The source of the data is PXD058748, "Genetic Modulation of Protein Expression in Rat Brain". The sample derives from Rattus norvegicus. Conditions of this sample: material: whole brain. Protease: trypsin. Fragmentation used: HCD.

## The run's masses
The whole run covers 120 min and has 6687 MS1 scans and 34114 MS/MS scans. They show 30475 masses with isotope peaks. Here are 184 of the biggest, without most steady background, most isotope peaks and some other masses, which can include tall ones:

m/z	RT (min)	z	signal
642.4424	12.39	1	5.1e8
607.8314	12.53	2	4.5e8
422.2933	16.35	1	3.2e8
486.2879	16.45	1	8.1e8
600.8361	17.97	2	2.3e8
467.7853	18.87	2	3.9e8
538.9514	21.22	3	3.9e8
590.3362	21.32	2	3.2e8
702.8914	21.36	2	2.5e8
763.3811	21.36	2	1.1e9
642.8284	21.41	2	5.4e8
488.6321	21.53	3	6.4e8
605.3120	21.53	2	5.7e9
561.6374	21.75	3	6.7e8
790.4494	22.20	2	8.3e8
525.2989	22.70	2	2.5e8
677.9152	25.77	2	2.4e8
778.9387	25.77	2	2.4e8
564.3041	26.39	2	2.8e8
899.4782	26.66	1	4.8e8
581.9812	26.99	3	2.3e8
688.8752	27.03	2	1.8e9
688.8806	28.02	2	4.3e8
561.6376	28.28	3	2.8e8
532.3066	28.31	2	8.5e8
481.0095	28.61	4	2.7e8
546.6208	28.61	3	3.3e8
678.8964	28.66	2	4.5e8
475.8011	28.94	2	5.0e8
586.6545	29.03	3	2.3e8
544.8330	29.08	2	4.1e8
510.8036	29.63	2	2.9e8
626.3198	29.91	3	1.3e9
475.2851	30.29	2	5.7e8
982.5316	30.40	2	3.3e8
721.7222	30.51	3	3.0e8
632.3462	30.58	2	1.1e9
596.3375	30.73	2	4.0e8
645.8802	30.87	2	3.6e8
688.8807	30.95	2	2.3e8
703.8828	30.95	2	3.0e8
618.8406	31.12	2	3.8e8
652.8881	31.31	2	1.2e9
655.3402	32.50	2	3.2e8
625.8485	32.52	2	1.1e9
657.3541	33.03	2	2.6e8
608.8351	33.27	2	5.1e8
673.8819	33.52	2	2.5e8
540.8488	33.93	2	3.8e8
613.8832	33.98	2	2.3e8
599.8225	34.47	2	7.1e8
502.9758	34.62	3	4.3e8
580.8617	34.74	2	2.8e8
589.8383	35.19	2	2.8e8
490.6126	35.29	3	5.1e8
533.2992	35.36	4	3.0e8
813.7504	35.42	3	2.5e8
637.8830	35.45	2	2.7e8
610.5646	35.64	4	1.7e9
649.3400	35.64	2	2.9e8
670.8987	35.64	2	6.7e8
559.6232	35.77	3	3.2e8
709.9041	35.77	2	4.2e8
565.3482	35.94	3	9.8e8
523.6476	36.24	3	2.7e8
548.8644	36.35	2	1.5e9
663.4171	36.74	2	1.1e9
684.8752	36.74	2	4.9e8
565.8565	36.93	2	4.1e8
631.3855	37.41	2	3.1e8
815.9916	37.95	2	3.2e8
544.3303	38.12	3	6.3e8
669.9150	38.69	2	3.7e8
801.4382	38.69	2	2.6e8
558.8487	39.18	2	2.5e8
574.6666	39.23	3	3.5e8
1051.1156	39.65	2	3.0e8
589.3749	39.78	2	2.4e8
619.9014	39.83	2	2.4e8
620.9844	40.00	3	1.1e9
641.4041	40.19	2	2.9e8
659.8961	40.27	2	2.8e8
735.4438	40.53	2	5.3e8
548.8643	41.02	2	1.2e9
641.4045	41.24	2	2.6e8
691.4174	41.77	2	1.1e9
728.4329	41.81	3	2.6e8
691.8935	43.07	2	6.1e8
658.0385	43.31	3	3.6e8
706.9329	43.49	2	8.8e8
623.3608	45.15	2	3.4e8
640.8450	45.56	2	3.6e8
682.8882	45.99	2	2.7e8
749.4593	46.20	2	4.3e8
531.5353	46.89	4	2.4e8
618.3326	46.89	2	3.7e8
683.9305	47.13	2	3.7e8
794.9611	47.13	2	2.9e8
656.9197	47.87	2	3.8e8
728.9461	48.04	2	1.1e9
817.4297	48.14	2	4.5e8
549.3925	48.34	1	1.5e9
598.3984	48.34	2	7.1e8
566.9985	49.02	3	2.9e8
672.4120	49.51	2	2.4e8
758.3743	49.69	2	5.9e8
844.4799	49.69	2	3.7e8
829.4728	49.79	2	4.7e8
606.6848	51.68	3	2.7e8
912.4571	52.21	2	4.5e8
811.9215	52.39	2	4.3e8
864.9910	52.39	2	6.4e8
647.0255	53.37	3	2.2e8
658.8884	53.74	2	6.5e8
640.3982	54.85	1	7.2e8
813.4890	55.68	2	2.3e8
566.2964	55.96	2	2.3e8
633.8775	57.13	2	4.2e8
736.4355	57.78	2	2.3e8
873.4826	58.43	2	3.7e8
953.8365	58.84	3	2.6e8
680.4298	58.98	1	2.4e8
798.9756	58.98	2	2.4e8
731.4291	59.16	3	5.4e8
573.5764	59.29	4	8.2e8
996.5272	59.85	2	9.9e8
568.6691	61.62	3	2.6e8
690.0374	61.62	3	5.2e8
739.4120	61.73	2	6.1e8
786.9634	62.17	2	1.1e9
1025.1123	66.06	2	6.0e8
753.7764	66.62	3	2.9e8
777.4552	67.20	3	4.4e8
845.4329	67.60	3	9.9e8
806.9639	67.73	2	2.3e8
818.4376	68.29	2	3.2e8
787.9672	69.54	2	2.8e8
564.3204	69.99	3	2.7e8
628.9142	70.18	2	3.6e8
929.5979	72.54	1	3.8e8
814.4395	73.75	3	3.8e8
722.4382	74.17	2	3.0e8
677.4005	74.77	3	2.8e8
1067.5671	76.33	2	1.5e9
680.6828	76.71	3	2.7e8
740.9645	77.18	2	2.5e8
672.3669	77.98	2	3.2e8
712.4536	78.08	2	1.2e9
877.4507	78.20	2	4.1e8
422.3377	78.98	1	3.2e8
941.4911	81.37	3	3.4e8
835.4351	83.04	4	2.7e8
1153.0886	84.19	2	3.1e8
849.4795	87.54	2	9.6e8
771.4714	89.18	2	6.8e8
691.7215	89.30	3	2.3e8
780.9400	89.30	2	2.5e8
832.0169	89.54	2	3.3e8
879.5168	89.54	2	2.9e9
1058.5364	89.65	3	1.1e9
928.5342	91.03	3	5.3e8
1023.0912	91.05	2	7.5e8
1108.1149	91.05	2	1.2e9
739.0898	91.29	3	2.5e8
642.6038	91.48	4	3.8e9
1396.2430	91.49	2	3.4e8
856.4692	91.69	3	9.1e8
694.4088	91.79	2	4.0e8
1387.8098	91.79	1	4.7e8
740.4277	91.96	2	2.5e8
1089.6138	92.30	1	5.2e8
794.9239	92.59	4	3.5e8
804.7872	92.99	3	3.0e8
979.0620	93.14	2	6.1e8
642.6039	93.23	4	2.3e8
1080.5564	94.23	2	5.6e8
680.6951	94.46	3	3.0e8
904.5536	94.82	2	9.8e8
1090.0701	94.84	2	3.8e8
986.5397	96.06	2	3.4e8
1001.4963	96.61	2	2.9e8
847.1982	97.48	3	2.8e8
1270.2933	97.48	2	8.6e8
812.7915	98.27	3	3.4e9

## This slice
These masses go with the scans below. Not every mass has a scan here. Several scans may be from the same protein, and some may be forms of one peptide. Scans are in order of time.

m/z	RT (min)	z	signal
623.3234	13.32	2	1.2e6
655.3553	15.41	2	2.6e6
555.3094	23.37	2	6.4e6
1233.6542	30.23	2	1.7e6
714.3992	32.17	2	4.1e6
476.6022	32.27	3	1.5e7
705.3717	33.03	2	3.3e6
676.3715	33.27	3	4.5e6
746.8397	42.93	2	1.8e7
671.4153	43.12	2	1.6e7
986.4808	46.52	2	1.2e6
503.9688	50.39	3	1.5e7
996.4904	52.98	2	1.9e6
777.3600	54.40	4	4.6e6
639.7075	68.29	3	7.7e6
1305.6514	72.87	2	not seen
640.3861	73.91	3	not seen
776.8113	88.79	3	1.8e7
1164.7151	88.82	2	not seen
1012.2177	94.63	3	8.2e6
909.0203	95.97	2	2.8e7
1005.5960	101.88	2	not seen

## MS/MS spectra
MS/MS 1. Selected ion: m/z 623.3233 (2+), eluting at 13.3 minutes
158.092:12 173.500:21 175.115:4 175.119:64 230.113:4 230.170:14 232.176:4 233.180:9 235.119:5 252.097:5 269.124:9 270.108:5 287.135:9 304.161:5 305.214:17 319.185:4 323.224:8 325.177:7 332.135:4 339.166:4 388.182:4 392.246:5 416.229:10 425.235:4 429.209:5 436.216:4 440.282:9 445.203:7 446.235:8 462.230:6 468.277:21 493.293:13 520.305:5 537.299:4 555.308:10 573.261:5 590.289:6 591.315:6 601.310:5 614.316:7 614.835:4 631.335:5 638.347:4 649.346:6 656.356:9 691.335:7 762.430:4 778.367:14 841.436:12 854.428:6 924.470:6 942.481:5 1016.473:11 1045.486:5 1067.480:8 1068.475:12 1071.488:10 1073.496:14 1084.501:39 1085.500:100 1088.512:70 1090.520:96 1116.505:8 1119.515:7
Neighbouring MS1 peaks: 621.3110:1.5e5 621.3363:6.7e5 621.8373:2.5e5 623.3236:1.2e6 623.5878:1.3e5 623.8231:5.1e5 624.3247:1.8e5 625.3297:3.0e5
Best candidate: (tmtpro)-YSTQGTER
Confidence in the match: near certain
Next best: none found
What each peak is:
175.119	y(1)
468.277	b(1)
305.214	tag ion
778.367	y(7)
841.436	b(5)
158.092	y(1)-NH3
555.308	b(2)
287.135	y(2)-NH3
440.282	a(1)
656.356	b(3)
691.335	y(6)
445.203	y(4)-NH3
614.316	parent-H2O++
462.230	y(4)
590.289	y(5)
924.470	b(6)-H2O
573.261	y(5)-NH3
942.481	b(6)
304.161	y(2)
388.182	y(3)-NH3
638.347	b(3)-H2O
537.299	b(2)-H2O

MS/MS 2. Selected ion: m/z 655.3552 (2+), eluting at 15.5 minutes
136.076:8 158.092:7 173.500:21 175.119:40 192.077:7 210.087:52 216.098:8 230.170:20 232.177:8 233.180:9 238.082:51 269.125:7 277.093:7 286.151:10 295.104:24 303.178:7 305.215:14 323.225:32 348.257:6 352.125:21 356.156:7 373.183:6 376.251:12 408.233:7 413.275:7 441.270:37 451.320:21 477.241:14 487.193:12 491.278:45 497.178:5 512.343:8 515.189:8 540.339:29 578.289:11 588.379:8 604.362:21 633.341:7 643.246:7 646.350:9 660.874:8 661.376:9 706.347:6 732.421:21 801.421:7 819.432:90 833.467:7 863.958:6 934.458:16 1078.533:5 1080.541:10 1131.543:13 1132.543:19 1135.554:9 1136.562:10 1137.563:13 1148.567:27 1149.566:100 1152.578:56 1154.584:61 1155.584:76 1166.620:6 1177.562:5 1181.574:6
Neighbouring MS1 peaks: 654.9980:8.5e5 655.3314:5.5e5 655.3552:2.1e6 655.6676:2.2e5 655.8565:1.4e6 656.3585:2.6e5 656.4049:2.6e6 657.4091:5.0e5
Best candidate: (tmtpro)-ADLQTSSQR
Confidence in the match: near certain
Next best: none found
What each peak is:
819.432	y(7)
491.278	b(2)
175.119	y(1)
732.421	b(4)
604.362	b(3)
934.458	y(8)
305.215	tag ion
477.241	y(4)
376.251	b(1)
578.289	y(5)
286.151	y(2)-NH3
646.350	parent-H2O++
303.178	y(2)
158.092	y(1)-NH3
833.467	b(5)
801.421	y(7)-H2O
373.183	y(3)-NH3
706.347	y(6)
348.257	a(1)

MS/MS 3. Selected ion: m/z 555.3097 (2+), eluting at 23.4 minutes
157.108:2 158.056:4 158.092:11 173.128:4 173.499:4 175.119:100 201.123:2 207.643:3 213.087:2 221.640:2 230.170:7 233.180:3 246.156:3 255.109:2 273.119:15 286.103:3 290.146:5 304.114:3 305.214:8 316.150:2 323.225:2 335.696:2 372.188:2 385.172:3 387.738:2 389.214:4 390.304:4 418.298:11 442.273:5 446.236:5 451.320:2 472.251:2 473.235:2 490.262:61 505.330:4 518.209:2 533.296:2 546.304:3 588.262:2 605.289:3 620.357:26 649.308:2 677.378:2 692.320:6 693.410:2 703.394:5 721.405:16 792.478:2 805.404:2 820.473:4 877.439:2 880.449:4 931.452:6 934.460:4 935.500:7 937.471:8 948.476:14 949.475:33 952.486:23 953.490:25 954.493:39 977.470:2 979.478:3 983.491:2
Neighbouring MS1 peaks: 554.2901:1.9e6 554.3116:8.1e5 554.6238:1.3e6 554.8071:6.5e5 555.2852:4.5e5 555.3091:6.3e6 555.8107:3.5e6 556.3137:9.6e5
Best candidate: (tmtpro)-LSDTVDR
Confidence in the match: near certain
Next best: none found
What each peak is:
175.119	y(1)
490.262	y(4)
620.357	b(3)
721.405	b(4)
273.119	y(2)-NH3
418.298	b(1)
158.092	y(1)-NH3
305.214	tag ion
935.500	b(6)
692.320	y(6)
703.394	b(4)-H2O
290.146	y(2)
390.304	a(1)
505.330	b(2)
820.473	b(5)
389.214	y(3)
173.128	int(TV-CO)
286.103	int(SDT-H2O)
304.114	int(SDT)
605.289	y(5)
546.304	parent-H2O++
472.251	y(4)-H2O
316.150	int(DTV)
473.235	y(4)-NH3
201.123	int(TV)
372.188	y(3)-NH3
792.478	a(5)
693.410	a(4)
157.108	y(1)-H2O
588.262	y(5)-NH3

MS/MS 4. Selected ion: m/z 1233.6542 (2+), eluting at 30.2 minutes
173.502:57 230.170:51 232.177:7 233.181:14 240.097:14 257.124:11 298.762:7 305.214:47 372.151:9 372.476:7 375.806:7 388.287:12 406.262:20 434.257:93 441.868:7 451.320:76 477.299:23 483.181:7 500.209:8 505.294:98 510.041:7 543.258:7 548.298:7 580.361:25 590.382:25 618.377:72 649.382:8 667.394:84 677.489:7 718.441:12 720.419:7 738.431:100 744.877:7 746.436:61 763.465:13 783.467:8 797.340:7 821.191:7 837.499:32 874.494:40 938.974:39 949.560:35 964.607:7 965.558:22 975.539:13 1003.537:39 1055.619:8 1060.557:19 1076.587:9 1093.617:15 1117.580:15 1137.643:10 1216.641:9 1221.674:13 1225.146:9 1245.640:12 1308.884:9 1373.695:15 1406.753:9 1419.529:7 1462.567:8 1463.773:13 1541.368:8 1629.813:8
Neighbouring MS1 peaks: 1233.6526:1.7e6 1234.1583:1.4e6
Best candidate: (tmtpro)-EALQQEGGQQQQVASEK(tmtpro)
Confidence in the match: near certain
Next best: none found
What each peak is:
738.431	y(4)
505.294	b(2)
434.257	b(1)
667.394	y(3)
451.320	y(1)
618.377	b(3)
746.436	b(4)
305.214	tag ion
874.494	b(5)
1003.537	b(6)
837.499	y(5)
580.361	y(2)
590.382	a(3)
477.299	a(2)
965.558	y(6)
406.262	a(1)
1060.557	b(7)
1373.695	b(10)
1117.580	b(8)
1093.617	y(7)
1221.674	y(8)
1463.773	y(11)
975.539	a(6)
1245.640	b(9)
718.441	a(4)
257.124	int(QQ)
1076.587	y(7)-NH3
372.151	int(QEGG)
1225.146	parent-NH3++
1406.753	y(10)
1629.813	b(12)
649.382	y(3)-H2O
720.419	y(4)-H2O

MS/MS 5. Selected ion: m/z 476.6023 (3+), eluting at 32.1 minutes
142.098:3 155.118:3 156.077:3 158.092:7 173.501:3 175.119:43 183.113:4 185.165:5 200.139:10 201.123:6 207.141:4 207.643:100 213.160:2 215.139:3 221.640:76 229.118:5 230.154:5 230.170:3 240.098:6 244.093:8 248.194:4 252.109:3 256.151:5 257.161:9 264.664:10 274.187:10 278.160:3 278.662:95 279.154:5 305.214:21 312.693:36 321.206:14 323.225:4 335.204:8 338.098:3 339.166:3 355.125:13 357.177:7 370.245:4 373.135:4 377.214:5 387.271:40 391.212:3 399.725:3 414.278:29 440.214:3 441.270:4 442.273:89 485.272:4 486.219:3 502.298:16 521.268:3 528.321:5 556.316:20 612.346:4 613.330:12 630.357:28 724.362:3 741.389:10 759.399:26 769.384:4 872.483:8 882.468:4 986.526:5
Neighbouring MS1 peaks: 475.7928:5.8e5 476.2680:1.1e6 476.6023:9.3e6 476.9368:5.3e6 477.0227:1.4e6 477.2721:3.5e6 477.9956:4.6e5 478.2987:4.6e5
Best candidate: (tmtpro)-HNLEQDLVR
Confidence in the match: near certain
Next best: none found
What each peak is:
278.662	b(2)++
442.273	b(1)
221.640	b(1)++
175.119	y(1)
387.271	y(3)
414.278	a(1)
630.357	y(5)
759.399	y(6)
305.214	tag ion
556.316	b(2)
502.298	y(4)
355.125	int(EQD-H2O)
613.330	y(5)-NH3
741.389	y(6)-H2O
274.187	y(2)
257.161	y(2)-NH3
335.204	b(3)++
872.483	y(7)
244.093	int(QD)
158.092	y(1)-NH3
357.177	int(NLE)
201.123	int(DL-CO)
528.321	a(2)
986.526	y(8)
185.165	int(LV-CO)
229.118	int(DL)
612.346	y(5)-H2O
373.135	int(EQD)
370.245	y(3)-NH3
485.272	y(4)-NH3
339.166	int(NLE-H2O)
399.725	b(4)++
521.268	b(6)++
391.212	b(4)-NH3++
486.219	int(LEQD)
213.160	int(LV)

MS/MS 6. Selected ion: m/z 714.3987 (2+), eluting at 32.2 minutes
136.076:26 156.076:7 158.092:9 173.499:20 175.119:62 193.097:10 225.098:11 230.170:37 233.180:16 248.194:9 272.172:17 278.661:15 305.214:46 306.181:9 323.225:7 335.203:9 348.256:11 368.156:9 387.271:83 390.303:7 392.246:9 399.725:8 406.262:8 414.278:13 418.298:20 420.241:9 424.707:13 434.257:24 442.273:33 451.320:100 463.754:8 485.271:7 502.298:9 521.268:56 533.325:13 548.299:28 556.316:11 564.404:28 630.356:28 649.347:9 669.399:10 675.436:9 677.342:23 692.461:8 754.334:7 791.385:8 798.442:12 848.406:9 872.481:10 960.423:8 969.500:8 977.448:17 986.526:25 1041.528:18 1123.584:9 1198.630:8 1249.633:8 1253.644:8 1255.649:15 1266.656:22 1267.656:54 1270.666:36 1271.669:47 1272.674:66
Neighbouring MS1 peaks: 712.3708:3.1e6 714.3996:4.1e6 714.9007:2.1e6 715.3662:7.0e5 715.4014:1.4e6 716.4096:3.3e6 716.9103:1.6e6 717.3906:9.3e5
Same neutral mass as scan 5, at another charge and at about the same time. Recurring here: scan 5's b(4)++, b(6)++, y(1), y(3), y(4), y(5), y(7) and y(8).
Best candidate: (tmtpro)-HNLEQDLVR
Confidence in the match: near certain
Next best: none found
What each peak is:
387.271	y(3)
175.119	y(1)
521.268	b(6)++
305.214	tag ion
442.273	b(1)
630.356	y(5)
986.526	y(8)
1041.528	b(6)
414.278	a(1)
798.442	b(4)
556.316	b(2)
872.481	y(7)
669.399	b(3)
158.092	y(1)-NH3
502.298	y(4)
463.754	b(5)++
969.500	y(8)-NH3
399.725	b(4)++
485.271	y(4)-NH3

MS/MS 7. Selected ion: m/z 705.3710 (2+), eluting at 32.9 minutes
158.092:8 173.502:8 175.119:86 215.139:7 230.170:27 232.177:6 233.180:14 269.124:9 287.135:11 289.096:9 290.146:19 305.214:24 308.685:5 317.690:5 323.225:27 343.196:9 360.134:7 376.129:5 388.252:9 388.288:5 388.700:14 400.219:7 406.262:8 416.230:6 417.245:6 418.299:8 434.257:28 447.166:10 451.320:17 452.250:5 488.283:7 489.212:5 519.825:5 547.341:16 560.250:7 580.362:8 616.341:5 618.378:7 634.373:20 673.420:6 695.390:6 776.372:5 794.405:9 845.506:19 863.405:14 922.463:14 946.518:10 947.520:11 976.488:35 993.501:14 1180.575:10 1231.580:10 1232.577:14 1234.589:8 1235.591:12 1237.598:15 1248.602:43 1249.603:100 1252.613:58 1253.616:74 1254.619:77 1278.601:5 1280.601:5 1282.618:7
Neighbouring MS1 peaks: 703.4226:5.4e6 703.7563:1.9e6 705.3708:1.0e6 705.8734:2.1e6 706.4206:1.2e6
Best candidate: (tmtpro)-ELSC(cam)QALER
Confidence in the match: near certain
Next best: none found
What each peak is:
175.119	y(1)
976.488	y(8)
434.257	b(1)
305.214	tag ion
634.373	b(3)
547.341	b(2)
993.501	b(6)
922.463	b(5)
863.405	y(7)
287.135	y(2)-NH3
447.166	int(SC(cam)QA)
794.405	b(4)
406.262	a(1)
158.092	y(1)-NH3
488.283	y(4)
360.134	int(C(cam)QA)
400.219	y(3)-NH3
417.245	y(3)
489.212	int(LSC(cam)Q)
616.341	y(5)
776.372	y(6)
376.129	int(SC(cam)Q)

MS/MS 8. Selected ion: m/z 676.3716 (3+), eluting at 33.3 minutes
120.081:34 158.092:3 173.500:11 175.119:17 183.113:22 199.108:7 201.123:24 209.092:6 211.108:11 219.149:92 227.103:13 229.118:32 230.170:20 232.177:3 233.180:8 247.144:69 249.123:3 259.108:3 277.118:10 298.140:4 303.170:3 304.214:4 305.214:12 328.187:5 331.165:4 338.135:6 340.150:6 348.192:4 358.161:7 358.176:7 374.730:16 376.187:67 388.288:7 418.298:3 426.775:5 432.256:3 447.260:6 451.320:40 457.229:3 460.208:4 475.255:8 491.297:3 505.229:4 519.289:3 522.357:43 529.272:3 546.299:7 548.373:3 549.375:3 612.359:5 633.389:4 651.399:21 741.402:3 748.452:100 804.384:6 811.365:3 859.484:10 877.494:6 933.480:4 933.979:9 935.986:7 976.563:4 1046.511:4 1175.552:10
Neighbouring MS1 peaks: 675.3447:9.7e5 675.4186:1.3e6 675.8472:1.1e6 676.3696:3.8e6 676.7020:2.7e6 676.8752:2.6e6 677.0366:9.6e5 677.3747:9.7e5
Best candidate: (tmtpro)-K(tmtpro)DELEEENGSLR
Confidence in the match: very likely
Next best: none found
What each peak is:
175.119	y(1)
305.214	tag ion
1175.552	y(10)
546.299	y(5)
804.384	y(7)
426.775	b(2)++
612.359	b(5)++
1046.511	y(9)
158.092	y(1)-NH3
491.297	b(3)++
529.272	y(5)-NH3
741.402	b(7)++
432.256	y(4)

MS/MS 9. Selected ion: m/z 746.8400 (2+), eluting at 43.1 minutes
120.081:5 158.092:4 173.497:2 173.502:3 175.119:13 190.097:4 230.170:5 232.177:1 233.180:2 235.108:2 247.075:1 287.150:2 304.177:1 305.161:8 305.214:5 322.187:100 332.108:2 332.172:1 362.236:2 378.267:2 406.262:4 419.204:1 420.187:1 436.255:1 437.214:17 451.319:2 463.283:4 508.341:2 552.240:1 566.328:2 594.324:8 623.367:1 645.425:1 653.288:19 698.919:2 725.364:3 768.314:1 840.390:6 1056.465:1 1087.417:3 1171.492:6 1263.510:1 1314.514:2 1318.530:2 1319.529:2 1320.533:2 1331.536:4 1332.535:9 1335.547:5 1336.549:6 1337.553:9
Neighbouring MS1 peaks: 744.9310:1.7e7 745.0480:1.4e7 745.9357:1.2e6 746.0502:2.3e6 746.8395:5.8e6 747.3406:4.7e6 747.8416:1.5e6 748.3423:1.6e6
Best candidate: (tmtpro)-TGMMDTDDFR
Confidence in the match: near certain
Next best: none found
What each peak is:
322.187	y(2)
653.288	y(5)
437.214	y(3)
175.119	y(1)
305.161	y(2)-NH3
594.324	b(3)
840.390	b(5)
1171.492	b(8)
120.081	immonium F
305.214	tag ion
406.262	b(1)
463.283	b(2)
158.092	y(1)-NH3
725.364	b(4)
1087.417	y(9)
566.328	a(3)
332.108	int(DTD)
378.267	a(1)
1056.465	b(7)
420.187	y(3)-NH3
247.075	int(MD)
552.240	y(4)
768.314	y(6)
419.204	y(3)-H2O
304.177	y(2)-H2O

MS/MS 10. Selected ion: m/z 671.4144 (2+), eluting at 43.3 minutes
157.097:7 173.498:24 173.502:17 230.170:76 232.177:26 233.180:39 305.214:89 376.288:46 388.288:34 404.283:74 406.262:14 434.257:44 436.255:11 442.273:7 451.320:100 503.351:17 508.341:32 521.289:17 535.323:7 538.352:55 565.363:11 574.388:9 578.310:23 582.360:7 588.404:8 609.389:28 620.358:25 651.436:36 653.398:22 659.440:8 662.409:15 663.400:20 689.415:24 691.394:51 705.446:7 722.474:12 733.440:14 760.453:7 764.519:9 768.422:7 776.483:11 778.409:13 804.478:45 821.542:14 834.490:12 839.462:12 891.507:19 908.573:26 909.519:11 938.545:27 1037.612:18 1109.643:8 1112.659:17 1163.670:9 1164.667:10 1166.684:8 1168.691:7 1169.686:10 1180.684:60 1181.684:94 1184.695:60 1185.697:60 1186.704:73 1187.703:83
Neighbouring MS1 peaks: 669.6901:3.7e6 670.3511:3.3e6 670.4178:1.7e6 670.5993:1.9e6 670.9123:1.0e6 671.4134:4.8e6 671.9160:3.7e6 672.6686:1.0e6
Best candidate: (tmtpro)-VSELTGK(tmtpro)
Confidence in the match: very likely
Next best: none found
What each peak is:
451.320	y(1)
305.214	tag ion
404.283	b(1)
376.288	a(1)
508.341	y(2)
609.389	y(3)
938.545	y(6)
620.358	b(3)
891.507	b(6)
662.409	parent-H2O++
733.440	b(4)
722.474	y(4)
834.490	b(5)
705.446	y(4)-NH3
Likely interfering peptide: (tmtpro)-VVADAMK(tmtpro), 2+, precursor 671.41. Ions: b(2) 503.351, b(3) 574.388, y(2) 582.360, y(3) 653.398, b(4) 689.415, b(5) 760.453, y(4) 768.422, y(5) 839.462

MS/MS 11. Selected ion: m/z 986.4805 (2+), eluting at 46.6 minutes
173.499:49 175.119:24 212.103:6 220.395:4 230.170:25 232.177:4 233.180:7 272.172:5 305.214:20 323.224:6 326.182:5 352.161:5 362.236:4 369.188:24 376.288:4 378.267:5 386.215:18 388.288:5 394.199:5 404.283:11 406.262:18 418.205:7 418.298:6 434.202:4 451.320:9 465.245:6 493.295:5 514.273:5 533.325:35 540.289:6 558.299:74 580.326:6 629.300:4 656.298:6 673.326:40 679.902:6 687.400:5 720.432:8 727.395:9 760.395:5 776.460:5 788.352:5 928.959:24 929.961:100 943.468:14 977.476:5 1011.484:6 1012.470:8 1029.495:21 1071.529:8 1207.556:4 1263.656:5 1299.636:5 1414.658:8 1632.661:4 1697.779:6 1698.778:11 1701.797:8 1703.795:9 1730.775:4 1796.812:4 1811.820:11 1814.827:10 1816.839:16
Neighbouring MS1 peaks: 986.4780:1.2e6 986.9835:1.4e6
Best candidate: (tmtpro)-TSSFTDQLDDATPNR
Confidence in the match: near certain
Next best: none found
What each peak is:
558.299	y(5)
673.326	y(6)
175.119	y(1)
369.188	y(3)-NH3
1029.495	y(9)
305.214	tag ion
406.262	b(1)
386.215	y(3)
943.468	b(6)
727.395	b(4)
1012.470	y(9)-NH3
1414.658	b(10)
1071.529	b(7)
656.298	y(6)-NH3
540.289	y(5)-H2O
1011.484	y(9)-H2O
580.326	b(3)
788.352	y(7)
1299.636	b(9)
977.476	parent-H2O++
493.295	b(2)
378.267	a(1)

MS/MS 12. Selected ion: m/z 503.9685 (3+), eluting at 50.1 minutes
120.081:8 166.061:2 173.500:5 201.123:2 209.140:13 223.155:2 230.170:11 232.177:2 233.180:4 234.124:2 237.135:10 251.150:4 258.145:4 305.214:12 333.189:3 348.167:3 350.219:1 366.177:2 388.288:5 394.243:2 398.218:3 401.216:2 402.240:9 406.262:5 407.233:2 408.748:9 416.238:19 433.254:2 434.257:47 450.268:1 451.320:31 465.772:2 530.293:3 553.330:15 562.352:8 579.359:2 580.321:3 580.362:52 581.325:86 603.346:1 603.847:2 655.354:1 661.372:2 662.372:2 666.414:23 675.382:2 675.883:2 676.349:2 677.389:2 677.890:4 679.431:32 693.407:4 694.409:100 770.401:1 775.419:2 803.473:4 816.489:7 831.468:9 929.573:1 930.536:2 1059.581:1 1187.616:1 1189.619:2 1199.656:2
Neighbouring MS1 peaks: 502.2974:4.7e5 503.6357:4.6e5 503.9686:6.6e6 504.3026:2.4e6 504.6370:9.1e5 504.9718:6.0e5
Best candidate: (tmtpro)-FLEHVEK(tmtpro)
Confidence in the match: toss-up
Next best: (tmtpro)-FELHVEK(tmtpro) (long shot)
What each peak is (top candidate):
694.409	b(3)
580.362	y(2)
679.431	y(3)
451.320	y(1)
666.414	a(3)
416.238	b(4)++
209.140	int(HV-CO)
305.214	tag ion
237.135	int(HV)
831.468	b(4)
408.748	y(4)++
562.352	y(2)-H2O
120.081	immonium F
816.489	y(4)
803.473	a(4)
348.167	int(EHV-H2O)
530.293	b(6)++
465.772	b(5)++
366.177	int(EHV)
407.233	b(4)-H2O++
930.536	b(5)
1059.581	b(6)

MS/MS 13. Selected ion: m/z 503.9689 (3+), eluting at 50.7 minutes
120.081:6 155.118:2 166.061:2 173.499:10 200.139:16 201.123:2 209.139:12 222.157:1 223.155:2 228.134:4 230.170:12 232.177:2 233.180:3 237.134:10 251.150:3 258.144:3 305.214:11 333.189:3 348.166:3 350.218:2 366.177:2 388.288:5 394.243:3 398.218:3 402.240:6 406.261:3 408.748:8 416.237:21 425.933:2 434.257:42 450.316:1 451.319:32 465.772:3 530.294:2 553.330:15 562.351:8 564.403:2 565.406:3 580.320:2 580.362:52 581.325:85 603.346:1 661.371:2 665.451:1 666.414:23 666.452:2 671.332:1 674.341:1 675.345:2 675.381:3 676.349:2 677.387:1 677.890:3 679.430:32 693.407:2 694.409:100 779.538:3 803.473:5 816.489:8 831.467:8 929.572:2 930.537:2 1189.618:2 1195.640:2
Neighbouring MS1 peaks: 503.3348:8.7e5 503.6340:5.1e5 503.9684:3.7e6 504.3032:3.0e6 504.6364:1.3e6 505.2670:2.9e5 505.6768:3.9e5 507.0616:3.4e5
Best candidate: (tmtpro)-FLEHVEK(tmtpro)
Confidence in the match: toss-up
Next best: (tmtpro)-FELHVEK(tmtpro) (long shot)
What each peak is (top candidate):
694.409	b(3)
580.362	y(2)
679.430	y(3)
451.319	y(1)
666.414	a(3)
416.237	b(4)++
209.139	int(HV-CO)
305.214	tag ion
237.134	int(HV)
831.467	b(4)
408.748	y(4)++
562.351	y(2)-H2O
816.489	y(4)
120.081	immonium F
803.473	a(4)
348.166	int(EHV-H2O)
465.772	b(5)++
366.177	int(EHV)
930.537	b(5)
530.294	b(6)++

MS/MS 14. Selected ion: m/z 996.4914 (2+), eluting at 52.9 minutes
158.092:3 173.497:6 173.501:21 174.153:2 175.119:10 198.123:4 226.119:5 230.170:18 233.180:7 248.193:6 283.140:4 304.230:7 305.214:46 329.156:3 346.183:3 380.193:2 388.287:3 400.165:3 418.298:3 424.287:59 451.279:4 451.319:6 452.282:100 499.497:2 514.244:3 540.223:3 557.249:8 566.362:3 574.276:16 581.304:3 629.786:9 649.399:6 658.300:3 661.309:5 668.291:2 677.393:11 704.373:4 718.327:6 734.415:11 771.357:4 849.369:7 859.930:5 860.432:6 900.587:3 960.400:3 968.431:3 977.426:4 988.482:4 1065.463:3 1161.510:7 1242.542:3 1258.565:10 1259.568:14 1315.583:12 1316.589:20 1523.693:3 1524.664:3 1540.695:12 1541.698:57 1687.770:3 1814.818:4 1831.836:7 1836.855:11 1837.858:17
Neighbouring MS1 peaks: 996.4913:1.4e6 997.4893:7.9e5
Best candidate: (tmtpro)-FPQGPPSQMGSPMGNR
Confidence in the match: near certain
Next best: none found
What each peak is:
452.282	b(1)
424.287	a(1)
305.214	tag ion
574.276	y(5)
1259.568	y(12) iso1
1540.695	y(15)
1315.583	y(13)
734.415	b(4)
677.393	b(3)
175.119	y(1)
1258.565	y(12)
629.786	y(12)++
557.249	y(5)-NH3
849.369	y(8)
1161.510	y(11)
718.327	y(7)
649.399	a(3)
226.119	int(PQ)
661.309	y(6)
977.426	y(9)
283.140	int(PQG)
198.123	int(PQ-CO)
329.156	y(3)-NH3
346.183	y(3)
158.092	y(1)-NH3
960.400	y(9)-NH3
400.165	int(PMGN)
658.300	y(13)++
380.193	int(PQGP)

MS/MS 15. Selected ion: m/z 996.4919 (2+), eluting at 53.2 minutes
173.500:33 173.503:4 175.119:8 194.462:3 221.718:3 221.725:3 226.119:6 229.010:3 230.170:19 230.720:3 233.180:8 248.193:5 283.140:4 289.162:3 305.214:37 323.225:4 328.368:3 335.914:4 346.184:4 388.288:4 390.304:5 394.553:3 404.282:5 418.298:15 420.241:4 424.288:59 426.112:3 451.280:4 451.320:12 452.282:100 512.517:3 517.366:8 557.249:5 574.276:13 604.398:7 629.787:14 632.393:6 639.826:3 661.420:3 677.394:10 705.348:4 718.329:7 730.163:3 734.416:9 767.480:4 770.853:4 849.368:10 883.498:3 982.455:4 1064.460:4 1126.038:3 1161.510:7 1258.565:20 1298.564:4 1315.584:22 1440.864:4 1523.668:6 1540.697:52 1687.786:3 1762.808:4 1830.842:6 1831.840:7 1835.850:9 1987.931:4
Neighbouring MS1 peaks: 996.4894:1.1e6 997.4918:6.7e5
Same precursor as scan 14 and at about the same time. Recurring here: scan 14's y(5), y(7), y(8), y(11), y(12), y(12)++, y(13) and y(15).
Best candidate: (tmtpro)-FPQGPPSQMGSPMGNR
Confidence in the match: near certain
Next best: none found
What each peak is:
452.282	b(1)
424.288	a(1)
1540.697	y(15)
305.214	tag ion
1315.584	y(13)
1258.565	y(12)
629.787	y(12)++
574.276	y(5)
677.394	b(3)
849.368	y(8)
734.416	b(4)
175.119	y(1)
718.329	y(7)
1161.510	y(11)
226.119	int(PQ)
1523.668	y(15)-NH3
557.249	y(5)-NH3
283.140	int(PQG)
346.184	y(3)
1064.460	y(10)
770.853	y(15)++
1298.564	y(13)-NH3
289.162	y(2)

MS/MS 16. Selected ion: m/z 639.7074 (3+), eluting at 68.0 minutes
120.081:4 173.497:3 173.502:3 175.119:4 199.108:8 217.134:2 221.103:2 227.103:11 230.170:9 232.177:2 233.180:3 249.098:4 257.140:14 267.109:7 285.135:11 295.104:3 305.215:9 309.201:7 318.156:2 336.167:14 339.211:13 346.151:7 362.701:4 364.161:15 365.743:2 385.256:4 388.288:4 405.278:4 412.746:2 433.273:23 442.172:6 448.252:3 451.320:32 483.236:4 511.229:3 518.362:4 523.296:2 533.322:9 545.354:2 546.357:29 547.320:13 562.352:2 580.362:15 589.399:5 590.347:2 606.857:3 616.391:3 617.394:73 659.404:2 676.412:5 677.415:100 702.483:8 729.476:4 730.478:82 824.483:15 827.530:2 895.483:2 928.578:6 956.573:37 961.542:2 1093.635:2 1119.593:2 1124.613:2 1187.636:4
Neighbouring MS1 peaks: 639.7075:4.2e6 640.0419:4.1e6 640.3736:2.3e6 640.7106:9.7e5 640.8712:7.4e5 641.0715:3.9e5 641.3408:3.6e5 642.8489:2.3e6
Best candidate: (tmtpro)-QLALPEHFPEK(tmtpro)
Confidence in the match: near certain
Next best: none found
What each peak is:
677.415	y(3)
730.478	b(4)
617.394	b(3)
956.573	b(6)
451.320	y(1)
546.357	b(2)
433.273	b(1)
824.483	y(4)
364.161	int(PEH)
580.362	y(2)
257.140	int(HF-CO)
547.320	b(7)++
339.211	y(3)++
227.103	int(PE)
285.135	int(HF)
305.215	tag ion
199.108	int(PE-CO)
702.483	a(4)
346.151	int(PEH-H2O)
267.109	int(EH)
928.578	a(6)
589.399	a(3)
405.278	a(1)
120.081	immonium F
249.098	int(EH-H2O)
518.362	a(2)
1187.636	y(7)
511.229	int(PEHF)
827.530	b(5)
562.352	y(2)-H2O
659.404	y(3)-H2O
412.746	y(4)++
1093.635	b(7)
961.542	y(5)

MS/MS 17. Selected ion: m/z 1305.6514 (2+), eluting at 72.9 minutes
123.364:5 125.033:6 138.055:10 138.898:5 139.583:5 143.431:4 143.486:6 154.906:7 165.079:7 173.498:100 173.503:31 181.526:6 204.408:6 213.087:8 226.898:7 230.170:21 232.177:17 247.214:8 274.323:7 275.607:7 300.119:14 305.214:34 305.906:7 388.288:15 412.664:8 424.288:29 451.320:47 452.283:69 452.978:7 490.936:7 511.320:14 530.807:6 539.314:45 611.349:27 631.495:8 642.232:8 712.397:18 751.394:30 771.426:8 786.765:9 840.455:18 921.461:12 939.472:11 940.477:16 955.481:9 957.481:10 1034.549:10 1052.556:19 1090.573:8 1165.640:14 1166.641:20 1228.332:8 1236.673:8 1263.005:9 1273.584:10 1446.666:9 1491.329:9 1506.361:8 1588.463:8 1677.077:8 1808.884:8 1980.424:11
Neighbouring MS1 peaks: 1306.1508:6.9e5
Best candidate: (tmtpro)-FSPDSTLLATC(cam)SADQTC(cam)K(tmtpro)
Confidence in the match: near certain
Next best: none found
What each peak is:
452.283	b(1)
451.320	y(1)
539.314	b(2)
305.214	tag ion
751.394	b(4)
424.288	a(1)
611.349	y(2)
1052.556	b(7)
712.397	y(3)
840.455	y(4)
300.119	int(SPD)
511.320	a(2)
1165.640	b(8)
921.461	b(6)-H2O
939.472	b(6)
1273.584	y(8)
1034.549	b(7)-H2O
955.481	y(5)
1236.673	b(9)
213.087	int(PD)

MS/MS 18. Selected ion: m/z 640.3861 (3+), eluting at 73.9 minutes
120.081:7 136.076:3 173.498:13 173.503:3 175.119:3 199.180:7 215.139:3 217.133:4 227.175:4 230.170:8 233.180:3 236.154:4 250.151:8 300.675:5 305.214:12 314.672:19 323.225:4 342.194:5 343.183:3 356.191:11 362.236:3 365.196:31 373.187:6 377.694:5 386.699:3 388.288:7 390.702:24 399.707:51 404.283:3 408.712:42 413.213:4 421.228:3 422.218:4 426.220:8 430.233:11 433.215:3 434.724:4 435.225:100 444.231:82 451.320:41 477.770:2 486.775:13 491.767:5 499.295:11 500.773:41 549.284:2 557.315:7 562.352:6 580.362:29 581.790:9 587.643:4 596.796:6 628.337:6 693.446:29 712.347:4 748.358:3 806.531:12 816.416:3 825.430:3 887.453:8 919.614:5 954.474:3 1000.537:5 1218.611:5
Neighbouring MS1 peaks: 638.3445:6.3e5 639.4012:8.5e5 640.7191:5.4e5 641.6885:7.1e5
Best candidate: (tmtpro)-GHETSALLILEK(tmtpro)
Confidence in the match: near certain
Next best: none found
What each peak is:
435.225	b(6)-H2O++
444.231	b(6)++
399.707	b(5)-H2O++
408.712	b(5)++
451.320	y(1)
500.773	b(7)++
365.196	b(4)++
580.362	y(2)
693.446	y(3)
314.672	b(3)++
305.214	tag ion
806.531	y(4)
356.191	b(4)-H2O++
499.295	b(2)
250.151	b(2)++
887.453	b(6)
199.180	int(LL-CO)
557.315	b(8)++
562.352	y(2)-H2O
628.337	b(3)
1000.537	b(7)
919.614	y(5)
491.767	b(7)-H2O++
227.175	int(LL)
362.236	b(1)
816.416	b(5)

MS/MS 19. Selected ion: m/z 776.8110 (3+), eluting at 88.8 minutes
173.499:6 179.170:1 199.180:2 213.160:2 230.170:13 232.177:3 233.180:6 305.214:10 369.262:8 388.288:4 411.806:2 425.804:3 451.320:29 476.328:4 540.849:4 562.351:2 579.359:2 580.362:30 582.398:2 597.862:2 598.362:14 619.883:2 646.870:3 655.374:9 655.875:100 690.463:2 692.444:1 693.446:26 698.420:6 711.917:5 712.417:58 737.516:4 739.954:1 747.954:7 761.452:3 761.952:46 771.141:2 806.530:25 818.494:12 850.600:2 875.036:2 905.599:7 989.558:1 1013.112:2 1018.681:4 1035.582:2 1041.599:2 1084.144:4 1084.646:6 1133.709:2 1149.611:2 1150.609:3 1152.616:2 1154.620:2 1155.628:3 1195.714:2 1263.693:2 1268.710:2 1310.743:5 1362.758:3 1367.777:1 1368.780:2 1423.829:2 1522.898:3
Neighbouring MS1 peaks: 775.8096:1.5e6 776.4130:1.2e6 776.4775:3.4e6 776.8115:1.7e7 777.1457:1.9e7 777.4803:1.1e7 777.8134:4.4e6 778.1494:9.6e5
Best candidate: (tmtpro)-K(tmtpro)LTEDDLVLLEK(tmtpro)
Confidence in the match: near certain
Next best: none found
What each peak is:
655.875	b(6)++
712.417	b(7)++
761.952	b(8)++
580.362	y(2)
451.320	y(1)
693.446	y(3)
806.530	y(4)
598.362	b(5)++
818.494	b(9)++
305.214	tag ion
369.262	b(1)++
905.599	y(5)
1310.743	b(6)
476.328	b(3)++
1018.681	y(6)
540.849	b(4)++
737.516	b(1)
425.804	b(2)++
646.870	b(6)-H2O++
1522.898	b(8)
562.351	y(2)-H2O
875.036	b(10)++
1423.829	b(7)
1133.709	y(7)
850.600	b(2)
1195.714	b(5)
213.160	int(LV)
771.141	parent-NH3+++

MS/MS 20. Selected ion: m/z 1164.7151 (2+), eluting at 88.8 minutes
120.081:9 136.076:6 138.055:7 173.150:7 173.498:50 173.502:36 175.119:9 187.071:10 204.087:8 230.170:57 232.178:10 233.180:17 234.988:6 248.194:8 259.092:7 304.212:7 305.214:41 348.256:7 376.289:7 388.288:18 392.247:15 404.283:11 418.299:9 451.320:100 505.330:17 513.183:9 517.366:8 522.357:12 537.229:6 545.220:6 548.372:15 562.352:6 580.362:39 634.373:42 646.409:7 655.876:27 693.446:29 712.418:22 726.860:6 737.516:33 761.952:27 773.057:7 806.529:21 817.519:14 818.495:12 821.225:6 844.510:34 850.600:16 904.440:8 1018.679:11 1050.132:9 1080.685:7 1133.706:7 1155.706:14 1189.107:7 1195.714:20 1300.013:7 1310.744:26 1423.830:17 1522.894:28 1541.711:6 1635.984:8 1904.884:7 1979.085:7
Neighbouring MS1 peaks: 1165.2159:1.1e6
Same neutral mass as scan 19, in a different charge state and at about the same time. The peaks in common include scan 19's b(8)++, b(9)++, y(1), y(2), y(3), y(4), y(6) and y(7).
Best candidate: (tmtpro)-K(tmtpro)LTEDDLVLLEK(tmtpro)
Confidence in the match: near certain
Next best: none found
What each peak is:
451.320	y(1)
305.214	tag ion
580.362	y(2)
737.516	b(1)
693.446	y(3)
1522.894	b(8)
655.876	b(6)++
761.952	b(8)++
1310.744	b(6)
712.418	b(7)++
806.529	y(4)
1195.714	b(5)
1423.830	b(7)
850.600	b(2)
1155.706	parent-H2O++
818.495	b(9)++
1018.679	y(6)
1635.984	b(9)
1080.685	b(4)
1133.706	y(7)
562.352	y(2)-H2O

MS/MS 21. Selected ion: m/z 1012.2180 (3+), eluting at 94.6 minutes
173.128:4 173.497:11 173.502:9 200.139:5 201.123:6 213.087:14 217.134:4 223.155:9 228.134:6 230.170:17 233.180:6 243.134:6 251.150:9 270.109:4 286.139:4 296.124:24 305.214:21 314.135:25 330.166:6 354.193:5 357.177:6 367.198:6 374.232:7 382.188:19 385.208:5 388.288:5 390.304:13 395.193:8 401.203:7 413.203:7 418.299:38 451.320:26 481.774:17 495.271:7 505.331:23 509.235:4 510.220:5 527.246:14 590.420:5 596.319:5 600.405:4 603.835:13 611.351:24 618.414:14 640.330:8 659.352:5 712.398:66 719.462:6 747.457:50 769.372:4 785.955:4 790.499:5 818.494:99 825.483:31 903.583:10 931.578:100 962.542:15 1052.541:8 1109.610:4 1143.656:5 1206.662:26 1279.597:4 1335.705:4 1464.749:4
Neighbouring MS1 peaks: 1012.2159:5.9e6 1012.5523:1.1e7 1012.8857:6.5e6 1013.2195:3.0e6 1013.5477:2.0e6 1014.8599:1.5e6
Best candidate: (tmtpro)-LSLEAIPDTVNLEEPFHITC(cam)K(tmtpro)
Confidence in the match: near certain
Next best: none found
What each peak is:
931.578	b(6)
818.494	b(5)
712.398	y(3)
747.457	b(4)
418.299	b(1)
825.483	y(4)
1206.662	y(7)
451.320	y(1)
314.135	int(PDT)
611.351	y(2)
296.124	int(PDT-H2O)
505.331	b(2)
305.214	tag ion
382.188	int(PFH)
481.774	y(5)++
962.542	y(5)
527.246	int(PDTVN)
618.414	b(3)
213.087	int(PD)
390.304	a(1)
603.835	y(7)++
903.583	a(6)
223.155	int(HI-CO)
251.150	int(HI)
640.330	int(PDTVNL)
1052.541	y(15)++
401.203	int(SLEA)
413.203	int(PDTV)
495.271	int(PFHI)
719.462	a(4)
201.123	int(SL)
330.166	int(SLE)
228.134	int(NL)
357.177	int(NLE)
243.134	int(LE)
200.139	int(NL-CO)
659.352	y(8)-H2O++
590.420	a(3)
1143.656	b(8)
596.319	int(PFHIT)
790.499	a(5)
173.128	int(SL-CO)
600.405	b(3)-H2O
1335.705	y(8)
1464.749	y(9)
1109.610	y(6)

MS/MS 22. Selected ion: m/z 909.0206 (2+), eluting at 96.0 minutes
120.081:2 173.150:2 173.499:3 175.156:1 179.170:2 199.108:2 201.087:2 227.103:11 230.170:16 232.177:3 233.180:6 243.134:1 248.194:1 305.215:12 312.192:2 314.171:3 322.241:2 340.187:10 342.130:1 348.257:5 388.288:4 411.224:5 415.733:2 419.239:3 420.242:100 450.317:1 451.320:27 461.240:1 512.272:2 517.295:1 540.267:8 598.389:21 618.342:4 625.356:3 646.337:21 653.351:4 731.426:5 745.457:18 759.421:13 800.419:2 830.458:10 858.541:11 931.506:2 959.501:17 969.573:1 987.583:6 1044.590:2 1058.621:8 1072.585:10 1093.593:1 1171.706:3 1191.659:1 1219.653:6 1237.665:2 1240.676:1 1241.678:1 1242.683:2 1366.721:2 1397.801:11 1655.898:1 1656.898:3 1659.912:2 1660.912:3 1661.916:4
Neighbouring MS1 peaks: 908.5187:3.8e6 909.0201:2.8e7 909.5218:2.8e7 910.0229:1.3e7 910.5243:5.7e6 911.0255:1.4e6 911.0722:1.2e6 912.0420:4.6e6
Best candidate: (tmtpro)-DPEIAELFFK(tmtpro)
Confidence in the match: near certain
Next best: none found
What each peak is:
420.242	b(1)
451.320	y(1)
598.389	y(2)
646.337	b(3)
745.457	y(3)
959.501	b(6)
759.421	b(4)
305.215	tag ion
1397.801	y(9)
227.103	int(PE)
858.541	y(4)
830.458	b(5)
1072.585	b(7)
340.187	int(PEI)
540.267	int(PEIAE)
1058.621	y(6)
1219.653	b(8)
987.583	y(5)
731.426	a(4)
411.224	int(PEIA)
618.342	a(3)
653.351	int(PEIAEL)
314.171	int(EIA)
1171.706	y(7)
931.506	a(6)
199.108	int(PE-CO)
120.081	immonium F
1366.721	b(9)
201.087	int(AE)
1044.590	a(7)
517.295	b(2)
1191.659	a(8)
969.573	y(5)-H2O
461.240	int(AELF)
243.134	int(EI)

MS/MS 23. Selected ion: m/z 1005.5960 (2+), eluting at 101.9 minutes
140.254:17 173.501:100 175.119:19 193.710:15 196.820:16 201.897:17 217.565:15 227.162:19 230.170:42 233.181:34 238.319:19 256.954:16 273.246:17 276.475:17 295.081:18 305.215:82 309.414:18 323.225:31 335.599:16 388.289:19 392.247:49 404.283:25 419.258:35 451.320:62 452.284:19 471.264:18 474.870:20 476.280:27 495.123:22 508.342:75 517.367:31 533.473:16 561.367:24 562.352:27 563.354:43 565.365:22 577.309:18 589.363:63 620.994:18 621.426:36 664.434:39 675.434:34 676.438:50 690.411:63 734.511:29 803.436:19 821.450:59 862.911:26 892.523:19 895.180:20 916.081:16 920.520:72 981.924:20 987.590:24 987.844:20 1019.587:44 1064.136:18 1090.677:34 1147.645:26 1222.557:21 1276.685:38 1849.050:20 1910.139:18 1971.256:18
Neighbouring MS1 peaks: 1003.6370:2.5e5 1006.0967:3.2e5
Best candidate: (tmtpro)-NGLTMVVQELLGK(tmtpro)
Confidence in the match: near certain
Next best: none found
What each peak is:
305.215	tag ion
508.342	y(2)
920.520	b(6)
690.411	b(4)
589.363	b(3)
451.320	y(1)
821.450	b(5)
1019.587	b(7)
1276.685	b(9)
621.426	y(3)
419.258	b(1)
1090.677	y(7)
734.511	y(4)
476.280	b(2)
1147.645	b(8)
561.367	a(3)
803.436	b(5)-H2O
892.523	a(6)

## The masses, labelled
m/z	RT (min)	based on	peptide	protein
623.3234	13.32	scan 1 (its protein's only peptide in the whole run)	(tmtpro)-YSTQGTER	Psen1 (rests on one peptide)
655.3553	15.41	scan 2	(tmtpro)-ADLQTSSQR	Trappc13
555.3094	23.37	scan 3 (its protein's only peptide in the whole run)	(tmtpro)-LSDTVDR	Ppfia4 (rests on one peptide)
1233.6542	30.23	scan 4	(tmtpro)-EALQQEGGQQQQVASEK(tmtpro)	Golga4
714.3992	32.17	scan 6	(tmtpro)-HNLEQDLVR	Taok1
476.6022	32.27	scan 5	(tmtpro)-HNLEQDLVR	Taok1
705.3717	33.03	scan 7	(tmtpro)-ELSC(cam)QALER	Golga4
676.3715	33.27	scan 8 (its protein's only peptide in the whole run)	(tmtpro)-K(tmtpro)DELEEENGSLR	Tnfrsf17 (rests on one peptide)
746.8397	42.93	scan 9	(tmtpro)-TGMMDTDDFR	Actn1
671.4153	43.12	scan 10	(tmtpro)-VSELTGK(tmtpro)	Golga4 (or a close relative)
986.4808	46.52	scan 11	(tmtpro)-TSSFTDQLDDATPNR	Golga4
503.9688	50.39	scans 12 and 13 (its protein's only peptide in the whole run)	(tmtpro)-FLEHVEK(tmtpro) (uncertain)	Ercc6l, if the peptide is right (rests on one peptide)
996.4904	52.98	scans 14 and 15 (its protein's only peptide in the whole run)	(tmtpro)-FPQGPPSQMGSPMGNR	Pspc1 (rests on one peptide)
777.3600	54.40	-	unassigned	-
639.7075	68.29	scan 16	(tmtpro)-QLALPEHFPEK(tmtpro)	Kctd8
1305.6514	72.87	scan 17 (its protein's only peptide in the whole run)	(tmtpro)-FSPDSTLLATC(cam)SADQTC(cam)K(tmtpro)	Mlst8 (rests on one peptide)
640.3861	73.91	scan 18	(tmtpro)-GHETSALLILEK(tmtpro)	Ankrd28
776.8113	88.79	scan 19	(tmtpro)-K(tmtpro)LTEDDLVLLEK(tmtpro)	Plaa
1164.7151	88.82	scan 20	(tmtpro)-K(tmtpro)LTEDDLVLLEK(tmtpro)	Plaa
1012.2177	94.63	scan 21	(tmtpro)-LSLEAIPDTVNLEEPFHITC(cam)K(tmtpro)	Trappc13
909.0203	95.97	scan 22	(tmtpro)-DPEIAELFFK(tmtpro)	Taok1 (or a close relative)
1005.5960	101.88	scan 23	(tmtpro)-NGLTMVVQELLGK(tmtpro)	Ankrd28

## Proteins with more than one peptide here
- Scans 2 and 21: 2 peptides of Trafficking protein particle complex subunit 13 (Trappc13, Q5M887). These scans cover residues 101-109 and 308-328 of its 418 residues.
- Scans 4, 7, 10 and 11: 4 peptides of Golgin subfamily A member 4 (Golga4, Q5U4E6). These scans cover residues 39-53, 1212-1218, 1362-1378 and 1877-1885 of its 2259 residues. 1 of the peptides could also come from a close relative.
- Scans 5, 6 and 22: 2 peptides of Serine/threonine-protein kinase TAO1 (Taok1, O88664). These scans cover residues 12-21 and 627-635 of its 1001 residues. 1 of the peptides could also come from a close relative.
- Scans 18 and 23: 2 peptides of Ankyrin repeat domain 28 (Ankrd28, A0A8I6APS9). These scans cover residues 926-937 and 961-973 of its 1078 residues.